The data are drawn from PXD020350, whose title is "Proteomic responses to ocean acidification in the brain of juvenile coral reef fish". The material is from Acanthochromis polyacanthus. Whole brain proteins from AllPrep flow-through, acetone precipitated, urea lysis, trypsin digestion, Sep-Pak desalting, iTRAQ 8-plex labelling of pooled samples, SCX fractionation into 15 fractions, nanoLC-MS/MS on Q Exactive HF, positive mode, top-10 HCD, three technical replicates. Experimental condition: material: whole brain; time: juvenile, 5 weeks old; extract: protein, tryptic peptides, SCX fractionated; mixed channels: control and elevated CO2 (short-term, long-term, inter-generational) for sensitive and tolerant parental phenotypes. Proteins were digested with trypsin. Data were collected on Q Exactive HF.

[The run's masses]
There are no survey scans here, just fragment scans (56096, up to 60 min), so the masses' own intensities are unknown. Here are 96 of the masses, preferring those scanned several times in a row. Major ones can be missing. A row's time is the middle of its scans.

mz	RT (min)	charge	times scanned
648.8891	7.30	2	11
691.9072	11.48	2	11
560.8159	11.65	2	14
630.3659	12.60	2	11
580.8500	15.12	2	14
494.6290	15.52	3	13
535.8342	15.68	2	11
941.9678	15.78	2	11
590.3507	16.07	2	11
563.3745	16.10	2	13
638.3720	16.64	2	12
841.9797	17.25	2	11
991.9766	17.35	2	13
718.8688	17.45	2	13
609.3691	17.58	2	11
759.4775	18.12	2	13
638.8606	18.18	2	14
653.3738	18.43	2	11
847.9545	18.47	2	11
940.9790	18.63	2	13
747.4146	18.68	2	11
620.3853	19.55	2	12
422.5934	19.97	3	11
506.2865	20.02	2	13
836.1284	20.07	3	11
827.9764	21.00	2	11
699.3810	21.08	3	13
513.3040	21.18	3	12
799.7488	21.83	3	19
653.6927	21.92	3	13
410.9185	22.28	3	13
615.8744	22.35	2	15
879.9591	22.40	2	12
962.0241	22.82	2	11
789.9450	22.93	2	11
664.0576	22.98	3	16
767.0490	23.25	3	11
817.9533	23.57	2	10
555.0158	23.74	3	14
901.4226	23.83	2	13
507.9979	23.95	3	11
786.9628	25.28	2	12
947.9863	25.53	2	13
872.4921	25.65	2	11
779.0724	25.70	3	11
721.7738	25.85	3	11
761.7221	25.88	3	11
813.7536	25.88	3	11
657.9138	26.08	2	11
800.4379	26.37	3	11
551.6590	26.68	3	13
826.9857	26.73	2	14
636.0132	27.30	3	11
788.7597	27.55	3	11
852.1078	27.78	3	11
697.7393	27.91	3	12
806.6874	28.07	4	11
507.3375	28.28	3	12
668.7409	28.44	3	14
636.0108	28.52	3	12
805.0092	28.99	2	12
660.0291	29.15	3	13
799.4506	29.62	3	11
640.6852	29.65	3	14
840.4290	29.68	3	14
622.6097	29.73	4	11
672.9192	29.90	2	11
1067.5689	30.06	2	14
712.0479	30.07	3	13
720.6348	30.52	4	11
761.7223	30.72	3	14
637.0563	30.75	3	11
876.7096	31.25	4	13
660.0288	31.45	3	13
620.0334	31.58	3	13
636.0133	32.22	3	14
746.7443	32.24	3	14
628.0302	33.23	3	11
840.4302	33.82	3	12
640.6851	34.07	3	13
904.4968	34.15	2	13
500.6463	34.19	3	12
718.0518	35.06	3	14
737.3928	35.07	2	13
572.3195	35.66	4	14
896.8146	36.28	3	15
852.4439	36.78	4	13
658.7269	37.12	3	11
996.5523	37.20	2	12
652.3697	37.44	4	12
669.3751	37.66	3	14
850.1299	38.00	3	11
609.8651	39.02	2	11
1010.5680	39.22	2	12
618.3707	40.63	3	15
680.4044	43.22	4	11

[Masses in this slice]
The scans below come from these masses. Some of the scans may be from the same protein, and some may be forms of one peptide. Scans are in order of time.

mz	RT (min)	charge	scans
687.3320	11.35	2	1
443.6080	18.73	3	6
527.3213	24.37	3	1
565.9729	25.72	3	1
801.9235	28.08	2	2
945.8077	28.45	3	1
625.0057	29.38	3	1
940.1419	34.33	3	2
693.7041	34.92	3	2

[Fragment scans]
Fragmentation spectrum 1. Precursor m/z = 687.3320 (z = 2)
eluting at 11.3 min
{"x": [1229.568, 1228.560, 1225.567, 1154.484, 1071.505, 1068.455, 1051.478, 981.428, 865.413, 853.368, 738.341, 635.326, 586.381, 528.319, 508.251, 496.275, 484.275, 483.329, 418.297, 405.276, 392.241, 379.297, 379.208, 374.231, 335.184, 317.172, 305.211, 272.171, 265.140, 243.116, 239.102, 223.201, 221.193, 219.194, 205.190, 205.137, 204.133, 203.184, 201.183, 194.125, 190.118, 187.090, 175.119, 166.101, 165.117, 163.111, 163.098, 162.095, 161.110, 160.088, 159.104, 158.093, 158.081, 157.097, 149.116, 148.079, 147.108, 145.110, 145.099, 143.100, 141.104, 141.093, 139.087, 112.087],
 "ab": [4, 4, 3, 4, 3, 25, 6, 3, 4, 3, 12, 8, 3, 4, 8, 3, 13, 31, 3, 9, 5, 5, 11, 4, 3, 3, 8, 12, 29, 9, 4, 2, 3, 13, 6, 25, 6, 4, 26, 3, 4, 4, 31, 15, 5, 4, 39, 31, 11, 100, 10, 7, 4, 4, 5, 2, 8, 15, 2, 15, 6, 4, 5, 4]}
Sequences that fit: not identified
Several fragments fit a peptide of similar m/z: (+304.21)-SQDTEEGFR/2 at m/z 686.83, with 175.12 [y1] | 379.21 [y3] | 508.25 [y4] | 635.33 [b3] | 738.34 [y6] | 853.37 [y7] | 981.43 [y8] | 1051.48 [b7]

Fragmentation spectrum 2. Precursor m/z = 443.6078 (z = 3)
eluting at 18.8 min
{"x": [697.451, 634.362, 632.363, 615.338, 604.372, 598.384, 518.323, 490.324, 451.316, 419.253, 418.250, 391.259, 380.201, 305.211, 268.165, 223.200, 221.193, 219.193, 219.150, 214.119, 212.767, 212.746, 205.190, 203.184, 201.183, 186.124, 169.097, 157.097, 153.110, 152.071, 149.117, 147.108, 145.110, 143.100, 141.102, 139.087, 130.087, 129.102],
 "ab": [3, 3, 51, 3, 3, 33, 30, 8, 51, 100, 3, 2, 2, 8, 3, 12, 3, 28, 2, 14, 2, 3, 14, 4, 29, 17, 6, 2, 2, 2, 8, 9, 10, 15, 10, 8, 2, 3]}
Sequences that fit: no peptide assigned

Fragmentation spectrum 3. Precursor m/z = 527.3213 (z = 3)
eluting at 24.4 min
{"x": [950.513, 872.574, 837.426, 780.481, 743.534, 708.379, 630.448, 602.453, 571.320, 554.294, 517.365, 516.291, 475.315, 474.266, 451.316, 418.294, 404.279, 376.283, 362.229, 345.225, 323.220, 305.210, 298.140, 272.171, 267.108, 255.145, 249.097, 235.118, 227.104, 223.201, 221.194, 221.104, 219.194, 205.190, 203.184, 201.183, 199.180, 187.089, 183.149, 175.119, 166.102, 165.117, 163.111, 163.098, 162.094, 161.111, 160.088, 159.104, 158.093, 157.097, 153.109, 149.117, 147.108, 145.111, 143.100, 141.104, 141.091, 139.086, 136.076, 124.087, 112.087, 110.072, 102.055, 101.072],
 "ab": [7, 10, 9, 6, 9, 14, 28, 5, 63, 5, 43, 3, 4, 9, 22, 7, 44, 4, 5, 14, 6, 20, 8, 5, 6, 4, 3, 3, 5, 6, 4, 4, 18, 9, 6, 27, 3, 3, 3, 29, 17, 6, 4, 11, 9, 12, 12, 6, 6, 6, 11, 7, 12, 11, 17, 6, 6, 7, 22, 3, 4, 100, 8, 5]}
Sequences that fit:
- (+304.21)-VLILEHPEAVR (almost certain, 99%)
Peak identities: 175.12 [y1] | 345.23 [y3] | 474.27 [y4] | 571.32 [y5] | 708.38 [y6] | 837.43 [y7] | 950.51 [y8] | 404.28 [b1] | 517.37 [b2] | 630.45 [b3] | 743.53 [b4] | 872.57 [b5] | 158.09 [y1-NH3] | 554.29 [y5-NH3] | 376.28 [a1] | 602.45 [a3] | 227.10 [int PE] | 235.12 [int HP] | 249.10 [int EH-H2O] | 267.11 [int EH] | 298.14 [int PEA] | 102.06 [imm. E] | 110.07 [imm. H] | 112.09 [imm. R-NH3] | 305.21 [tag ion]

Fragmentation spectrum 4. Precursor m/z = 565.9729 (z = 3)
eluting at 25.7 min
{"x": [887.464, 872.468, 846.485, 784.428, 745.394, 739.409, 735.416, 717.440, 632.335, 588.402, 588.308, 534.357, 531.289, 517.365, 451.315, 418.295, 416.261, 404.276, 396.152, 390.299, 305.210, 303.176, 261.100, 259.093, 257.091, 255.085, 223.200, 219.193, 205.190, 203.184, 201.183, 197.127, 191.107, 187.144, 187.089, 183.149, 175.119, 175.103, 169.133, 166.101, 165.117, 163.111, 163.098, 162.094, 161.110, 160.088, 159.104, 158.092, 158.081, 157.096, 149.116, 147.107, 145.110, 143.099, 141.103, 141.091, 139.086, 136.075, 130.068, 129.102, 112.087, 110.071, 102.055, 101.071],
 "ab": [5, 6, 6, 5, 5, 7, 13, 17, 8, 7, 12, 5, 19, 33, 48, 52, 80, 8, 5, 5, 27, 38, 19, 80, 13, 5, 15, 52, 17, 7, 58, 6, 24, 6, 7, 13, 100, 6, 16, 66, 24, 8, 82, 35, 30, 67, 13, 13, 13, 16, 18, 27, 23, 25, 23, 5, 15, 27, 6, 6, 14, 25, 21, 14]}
Sequences that fit: unknown

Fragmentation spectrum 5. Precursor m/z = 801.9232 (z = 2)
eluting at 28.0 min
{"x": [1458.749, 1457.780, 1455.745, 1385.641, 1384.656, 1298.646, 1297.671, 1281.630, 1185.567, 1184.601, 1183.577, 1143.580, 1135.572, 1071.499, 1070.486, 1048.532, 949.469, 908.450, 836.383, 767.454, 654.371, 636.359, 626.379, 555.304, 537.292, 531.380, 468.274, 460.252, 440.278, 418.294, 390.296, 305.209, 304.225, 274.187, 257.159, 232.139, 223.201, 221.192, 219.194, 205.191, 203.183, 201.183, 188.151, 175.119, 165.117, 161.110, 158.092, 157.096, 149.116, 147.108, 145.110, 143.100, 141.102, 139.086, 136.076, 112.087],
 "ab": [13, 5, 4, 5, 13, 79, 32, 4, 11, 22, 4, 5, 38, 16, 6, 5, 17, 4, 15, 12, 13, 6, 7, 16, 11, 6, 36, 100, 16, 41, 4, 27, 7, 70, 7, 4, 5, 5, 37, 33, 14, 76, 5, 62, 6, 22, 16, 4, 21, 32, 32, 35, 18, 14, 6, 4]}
Sequences that fit:
- (+304.21)-YSVINFDGEVR (almost certain, 99%)
Peak identities: 175.12 [y1] | 274.19 [y2] | 460.25 [y4] | 836.38 [y7] | 949.47 [y8] | 1048.53 [y9] | 1135.57 [y10] | 468.27 [b1] | 555.30 [b2] | 654.37 [b3] | 767.45 [b4] | 1143.58 [b7] | 158.09 [y1-NH3] | 257.16 [y2-NH3] | 537.29 [b2-H2O] | 636.36 [b3-H2O] | 1183.58 [b8-NH3] | 440.28 [a1] | 626.38 [a3] | 112.09 [imm. R-NH3] | 136.08 [imm. Y] | 305.21 [tag ion]

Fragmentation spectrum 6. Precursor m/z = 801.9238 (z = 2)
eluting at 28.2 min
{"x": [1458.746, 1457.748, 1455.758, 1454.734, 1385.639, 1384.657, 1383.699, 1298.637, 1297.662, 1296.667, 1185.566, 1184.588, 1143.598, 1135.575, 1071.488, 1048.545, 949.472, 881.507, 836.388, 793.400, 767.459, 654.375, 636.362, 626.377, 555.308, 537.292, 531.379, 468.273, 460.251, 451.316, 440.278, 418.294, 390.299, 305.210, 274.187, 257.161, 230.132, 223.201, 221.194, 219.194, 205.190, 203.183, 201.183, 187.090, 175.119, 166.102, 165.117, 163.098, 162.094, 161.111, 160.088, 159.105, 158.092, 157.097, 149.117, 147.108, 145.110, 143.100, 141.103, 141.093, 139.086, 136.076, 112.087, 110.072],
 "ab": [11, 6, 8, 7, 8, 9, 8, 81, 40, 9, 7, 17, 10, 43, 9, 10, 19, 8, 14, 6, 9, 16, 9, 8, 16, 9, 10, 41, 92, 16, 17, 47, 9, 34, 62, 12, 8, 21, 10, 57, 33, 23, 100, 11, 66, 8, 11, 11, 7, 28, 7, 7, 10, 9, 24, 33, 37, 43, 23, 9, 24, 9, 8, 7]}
Same precursor as scan 5 and at about the same time. The peaks in common include scan 5's b7, y1, y2, y4, y7, y8, y9 and y10.
Sequences that fit:
- (+304.21)-YSVINFDGEVR (almost certain, 99%)
Peak identities: 175.12 [y1] | 274.19 [y2] | 460.25 [y4] | 836.39 [y7] | 949.47 [y8] | 1048.55 [y9] | 1135.58 [y10] | 468.27 [b1] | 555.31 [b2] | 654.38 [b3] | 767.46 [b4] | 881.51 [b5] | 1143.60 [b7] | 158.09 [y1-NH3] | 257.16 [y2-NH3] | 537.29 [b2-H2O] | 636.36 [b3-H2O] | 440.28 [a1] | 626.38 [a3] | 112.09 [imm. R-NH3] | 136.08 [imm. Y]

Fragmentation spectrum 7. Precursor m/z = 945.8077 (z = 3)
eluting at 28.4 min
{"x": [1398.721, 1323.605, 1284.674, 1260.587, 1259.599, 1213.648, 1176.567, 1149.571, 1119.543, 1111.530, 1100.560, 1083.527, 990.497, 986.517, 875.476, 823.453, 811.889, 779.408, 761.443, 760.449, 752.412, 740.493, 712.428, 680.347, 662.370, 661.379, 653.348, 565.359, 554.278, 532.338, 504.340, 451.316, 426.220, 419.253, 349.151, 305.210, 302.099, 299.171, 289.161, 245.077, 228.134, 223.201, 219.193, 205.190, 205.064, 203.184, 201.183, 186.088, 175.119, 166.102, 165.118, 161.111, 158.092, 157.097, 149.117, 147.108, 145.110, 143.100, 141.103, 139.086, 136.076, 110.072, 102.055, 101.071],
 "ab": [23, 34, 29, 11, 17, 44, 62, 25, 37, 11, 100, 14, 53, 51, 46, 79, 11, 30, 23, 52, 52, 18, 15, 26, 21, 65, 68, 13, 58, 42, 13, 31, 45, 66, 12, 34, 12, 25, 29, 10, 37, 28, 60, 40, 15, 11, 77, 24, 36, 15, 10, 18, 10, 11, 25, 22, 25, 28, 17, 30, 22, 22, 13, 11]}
Sequences that fit:
- (+304.21)-NLEVDDEGM(+15.99)LNALNYAVVQHNR selected as M+1 (almost certain, 99%)
Peak identities: 175.12 [y1] | 289.16 [y2] | 426.22 [y3] | 554.28 [y4] | 653.35 [y5] | 752.41 [y6] | 823.45 [y7] | 986.52 [y8] | 1100.56 [y9] | 1213.65 [y10] | 1284.67 [y11] | 1398.72 [y12] | 419.25 [b1] | 532.34 [b2] | 661.38 [b3] | 760.45 [b4] | 875.48 [b5] | 990.50 [b6] | 1119.54 [b7] | 1176.57 [b8] | 1323.61 [b9] | 158.09 [y1-NH3] | 1083.53 [y9-NH3] | 1259.60 [b9-CH4SO] | 504.34 [a2] | 186.09 [int NA] | 205.06 [int GM(+15.99)] | 228.13 [int LN] | 245.08 [int DE] | 299.17 [int LNA] | 302.10 [int DEG] | 349.15 [int NYA] | 101.07 [imm. Q] | 102.06 [imm. E] | 110.07 [imm. H] | 136.08 [imm. Y] | 305.21 [tag ion]

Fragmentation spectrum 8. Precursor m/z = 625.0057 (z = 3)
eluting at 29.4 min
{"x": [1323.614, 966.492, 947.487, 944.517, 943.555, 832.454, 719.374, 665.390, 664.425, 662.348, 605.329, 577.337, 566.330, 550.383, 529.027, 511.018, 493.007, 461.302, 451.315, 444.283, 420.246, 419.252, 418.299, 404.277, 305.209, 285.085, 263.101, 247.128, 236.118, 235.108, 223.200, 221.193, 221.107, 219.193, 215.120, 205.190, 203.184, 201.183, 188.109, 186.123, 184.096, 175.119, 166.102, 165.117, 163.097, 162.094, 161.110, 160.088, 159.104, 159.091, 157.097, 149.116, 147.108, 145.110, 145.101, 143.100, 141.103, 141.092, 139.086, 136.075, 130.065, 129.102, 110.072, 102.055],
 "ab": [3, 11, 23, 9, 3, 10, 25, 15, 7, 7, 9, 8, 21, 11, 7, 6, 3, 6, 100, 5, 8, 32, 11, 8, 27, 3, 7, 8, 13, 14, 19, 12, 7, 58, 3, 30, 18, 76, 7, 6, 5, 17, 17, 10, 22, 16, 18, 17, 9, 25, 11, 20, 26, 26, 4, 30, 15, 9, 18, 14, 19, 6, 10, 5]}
Sequences that fit:
- (+304.21)-NWGGLDFDNVK(+304.21) (almost certain, 99%)
Peak identities: 451.32 [y1] | 550.38 [y2] | 664.43 [y3] | 419.25 [b1] | 605.33 [b2] | 662.35 [b3] | 719.37 [b4] | 832.45 [b5] | 947.49 [b6] | 1323.61 [b9] | 577.34 [a2] | 159.09 [imm. W] | 305.21 [tag ion]

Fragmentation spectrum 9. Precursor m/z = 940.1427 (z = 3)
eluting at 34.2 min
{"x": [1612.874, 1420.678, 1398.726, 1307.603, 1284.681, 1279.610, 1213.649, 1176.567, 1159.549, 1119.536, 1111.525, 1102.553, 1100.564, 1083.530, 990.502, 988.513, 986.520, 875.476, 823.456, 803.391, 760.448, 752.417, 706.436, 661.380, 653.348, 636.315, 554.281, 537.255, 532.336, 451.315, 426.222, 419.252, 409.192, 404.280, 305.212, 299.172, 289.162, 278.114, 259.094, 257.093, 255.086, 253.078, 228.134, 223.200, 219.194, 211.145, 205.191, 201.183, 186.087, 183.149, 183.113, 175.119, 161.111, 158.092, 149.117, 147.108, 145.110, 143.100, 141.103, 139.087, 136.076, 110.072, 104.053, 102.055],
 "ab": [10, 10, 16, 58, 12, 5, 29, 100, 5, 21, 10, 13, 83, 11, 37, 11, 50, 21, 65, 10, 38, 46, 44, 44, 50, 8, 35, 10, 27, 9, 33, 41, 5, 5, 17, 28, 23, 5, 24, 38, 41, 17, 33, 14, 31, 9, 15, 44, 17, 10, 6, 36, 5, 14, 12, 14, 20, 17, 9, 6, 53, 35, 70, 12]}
Sequences that fit:
- (+304.21)-NLEVDDEGMLNALNYAVVQHNR (almost certain, 99%)
Peak identities: 175.12 [y1] | 289.16 [y2] | 426.22 [y3] | 554.28 [y4] | 653.35 [y5] | 752.42 [y6] | 823.46 [y7] | 986.52 [y8] | 1100.56 [y9] | 1213.65 [y10] | 1284.68 [y11] | 1398.73 [y12] | 419.25 [b1] | 532.34 [b2] | 661.38 [b3] | 760.45 [b4] | 875.48 [b5] | 990.50 [b6] | 1119.54 [b7] | 1176.57 [b8] | 1307.60 [b9] | 1420.68 [b10] | 158.09 [y1-NH3] | 409.19 [y3-NH3] | 537.26 [y4-NH3] | 636.32 [y5-NH3] | 1083.53 [y9-NH3] | 1159.55 [b8-NH3] | 1279.61 [a9] | 186.09 [int NA] | 228.13 [int LN] | 278.11 [int NY] | 299.17 [int LNA] | 102.06 [imm. E] | 104.05 [imm. M] | 110.07 [imm. H] | 136.08 [imm. Y] | 305.21 [tag ion]

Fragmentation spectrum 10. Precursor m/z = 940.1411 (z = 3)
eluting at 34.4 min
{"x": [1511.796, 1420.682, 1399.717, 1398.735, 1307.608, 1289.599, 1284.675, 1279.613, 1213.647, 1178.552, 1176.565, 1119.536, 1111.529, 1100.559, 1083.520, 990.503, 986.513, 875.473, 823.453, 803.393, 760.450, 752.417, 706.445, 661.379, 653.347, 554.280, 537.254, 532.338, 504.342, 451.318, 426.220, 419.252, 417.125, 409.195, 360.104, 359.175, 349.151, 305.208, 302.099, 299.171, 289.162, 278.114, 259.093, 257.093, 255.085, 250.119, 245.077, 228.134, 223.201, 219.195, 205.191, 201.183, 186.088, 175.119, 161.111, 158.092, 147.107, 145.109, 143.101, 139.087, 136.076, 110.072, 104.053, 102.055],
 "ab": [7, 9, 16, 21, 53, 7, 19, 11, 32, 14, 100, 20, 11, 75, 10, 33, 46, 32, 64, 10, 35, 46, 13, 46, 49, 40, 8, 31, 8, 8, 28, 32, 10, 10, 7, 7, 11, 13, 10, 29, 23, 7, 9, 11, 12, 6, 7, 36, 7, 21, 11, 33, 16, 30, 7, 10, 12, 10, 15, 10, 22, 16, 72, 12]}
Same precursor as scan 9 and at about the same time. Shared peaks include scan 9's y5, y6, y7, y8, y9, y10, y11 and y12.
Sequences that fit:
- (+304.21)-NLEVDDEGMLNALNYAVVQHNR (almost certain, 99%)
Peak identities: 175.12 [y1] | 289.16 [y2] | 426.22 [y3] | 554.28 [y4] | 653.35 [y5] | 752.42 [y6] | 823.45 [y7] | 986.51 [y8] | 1100.56 [y9] | 1213.65 [y10] | 1284.68 [y11] | 1398.74 [y12] | 1511.80 [y13] | 419.25 [b1] | 532.34 [b2] | 661.38 [b3] | 760.45 [b4] | 875.47 [b5] | 990.50 [b6] | 1119.54 [b7] | 1176.57 [b8] | 1307.61 [b9] | 1420.68 [b10] | 158.09 [y1-NH3] | 409.20 [y3-NH3] | 537.25 [y4-NH3] | 1083.52 [y9-NH3] | 1289.60 [b9-H2O] | 504.34 [a2] | 1279.61 [a9] | 186.09 [int NA] | 228.13 [int LN] | 245.08 [int DE] | 250.12 [int NY-CO] | 278.11 [int NY] | 299.17 [int LNA] | 302.10 [int DEG] | 349.15 [int NYA] | 359.18 [int MLN] | 360.10 [int DDE] | 417.13 [int DDEG] | 102.06 [imm. E] | 104.05 [imm. M] | 110.07 [imm. H] | 136.08 [imm. Y]

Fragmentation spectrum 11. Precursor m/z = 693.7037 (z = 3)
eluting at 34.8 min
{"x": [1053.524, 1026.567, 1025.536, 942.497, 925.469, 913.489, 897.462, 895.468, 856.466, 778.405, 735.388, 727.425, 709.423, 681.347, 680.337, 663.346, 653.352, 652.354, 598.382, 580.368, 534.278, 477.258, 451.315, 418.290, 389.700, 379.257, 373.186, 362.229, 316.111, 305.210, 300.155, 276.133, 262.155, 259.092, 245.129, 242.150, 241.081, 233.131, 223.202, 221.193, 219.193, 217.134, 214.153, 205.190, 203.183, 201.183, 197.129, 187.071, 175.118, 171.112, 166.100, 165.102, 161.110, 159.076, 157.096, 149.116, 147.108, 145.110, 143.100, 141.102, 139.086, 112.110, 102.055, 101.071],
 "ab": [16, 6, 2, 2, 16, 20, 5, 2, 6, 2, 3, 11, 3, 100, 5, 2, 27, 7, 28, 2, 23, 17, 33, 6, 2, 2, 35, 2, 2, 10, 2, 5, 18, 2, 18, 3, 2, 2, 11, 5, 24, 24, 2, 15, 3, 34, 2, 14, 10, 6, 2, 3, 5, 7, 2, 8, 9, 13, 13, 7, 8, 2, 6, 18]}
Sequences that fit:
- (+304.21)-GDGFPFQLGEEFK(+304.21) (almost certain, 99%)
Peak identities: 451.32 [y1] | 598.38 [y2] | 727.43 [y3] | 856.47 [y4] | 913.49 [y5] | 1026.57 [y6] | 362.23 [b1] | 477.26 [b2] | 534.28 [b3] | 681.35 [b4] | 778.41 [b5] | 925.47 [b6] | 1053.52 [b7] | 653.35 [a4] | 1025.54 [a7] | 159.08 [int GE-CO] | 171.11 [int LG] | 187.07 [int GE] | 214.15 [int QL-CO] | 217.13 [int FP-CO] | 241.08 [int EE-H2O] | 242.15 [int QL] | 245.13 [int FP] | 259.09 [int EE] | 276.13 [int FQ] | 300.16 [int LGE] | 316.11 [int GEE] | 373.19 [int PFQ] | 101.07 [imm. Q] | 102.06 [imm. E] | 305.21 [tag ion]

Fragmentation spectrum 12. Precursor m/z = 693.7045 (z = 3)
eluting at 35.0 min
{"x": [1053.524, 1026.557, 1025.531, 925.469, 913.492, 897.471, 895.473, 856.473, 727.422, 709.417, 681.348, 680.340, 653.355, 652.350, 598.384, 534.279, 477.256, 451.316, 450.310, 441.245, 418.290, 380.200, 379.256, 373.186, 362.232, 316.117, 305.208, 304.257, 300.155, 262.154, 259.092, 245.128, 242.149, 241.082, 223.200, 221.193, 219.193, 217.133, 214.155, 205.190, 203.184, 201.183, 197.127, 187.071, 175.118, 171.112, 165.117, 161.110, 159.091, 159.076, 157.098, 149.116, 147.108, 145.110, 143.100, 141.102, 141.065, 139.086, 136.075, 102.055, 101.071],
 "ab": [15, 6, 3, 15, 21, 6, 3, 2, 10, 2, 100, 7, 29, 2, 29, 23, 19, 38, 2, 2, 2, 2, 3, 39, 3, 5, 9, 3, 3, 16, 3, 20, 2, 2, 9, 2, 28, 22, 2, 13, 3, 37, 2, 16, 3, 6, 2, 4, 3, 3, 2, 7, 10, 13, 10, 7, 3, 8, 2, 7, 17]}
Same precursor as scan 11 and at about the same time. The peaks in common include scan 11's b4, b6, b7, y1, y2, y3, y4 and y5.
Sequences that fit:
- (+304.21)-GDGFPFQLGEEFK(+304.21) (almost certain, 99%)
Peak identities: 451.32 [y1] | 598.38 [y2] | 727.42 [y3] | 856.47 [y4] | 913.49 [y5] | 362.23 [b1] | 477.26 [b2] | 534.28 [b3] | 681.35 [b4] | 925.47 [b6] | 1053.52 [b7] | 709.42 [y3-H2O] | 895.47 [y5-H2O] | 653.36 [a4] | 897.47 [a6] | 1025.53 [a7] | 159.08 [int GE-CO] | 171.11 [int LG] | 187.07 [int GE] | 214.16 [int QL-CO] | 217.13 [int FP-CO] | 241.08 [int EE-H2O] | 242.15 [int QL] | 245.13 [int FP] | 259.09 [int EE] | 300.16 [int LGE] | 373.19 [int PFQ] | 101.07 [imm. Q] | 102.06 [imm. E] | 305.21 [tag ion]

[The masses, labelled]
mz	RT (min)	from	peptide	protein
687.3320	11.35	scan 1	unknown	-
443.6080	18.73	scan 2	unknown	-
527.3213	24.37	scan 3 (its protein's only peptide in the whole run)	(+304.21)-VLILEHPEAVR	Geranylgeranyl pyrophosphate synthase (A0A3Q1EXU9) (rests on one peptide)
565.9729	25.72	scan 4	unknown	-
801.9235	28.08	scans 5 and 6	(+304.21)-YSVINFDGEVR	Galectin (A0A3Q1G6L8)
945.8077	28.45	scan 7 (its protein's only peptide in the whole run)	(+304.21)-NLEVDDEGM(+15.99)LNALNYAVVQHNR selected as M+1	Zgc:163030 (A0A3Q1EB89) (rests on one peptide)
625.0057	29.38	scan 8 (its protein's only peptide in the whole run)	(+304.21)-NWGGLDFDNVK(+304.21)	Coiled-coil domain containing 9 (A0A3Q1FYK5) (rests on one peptide)
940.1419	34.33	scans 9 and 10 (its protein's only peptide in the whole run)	(+304.21)-NLEVDDEGMLNALNYAVVQHNR	Zgc:163030 (A0A3Q1EB89) (rests on one peptide)
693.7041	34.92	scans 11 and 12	(+304.21)-GDGFPFQLGEEFK(+304.21)	Galectin (A0A3Q1G6L8)

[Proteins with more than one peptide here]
- Scans 5, 6, 11 and 12: 2 peptides of Galectin (A0A3Q1G6L8). These scans cover residues 71-83 and 114-124 of its 131 residues.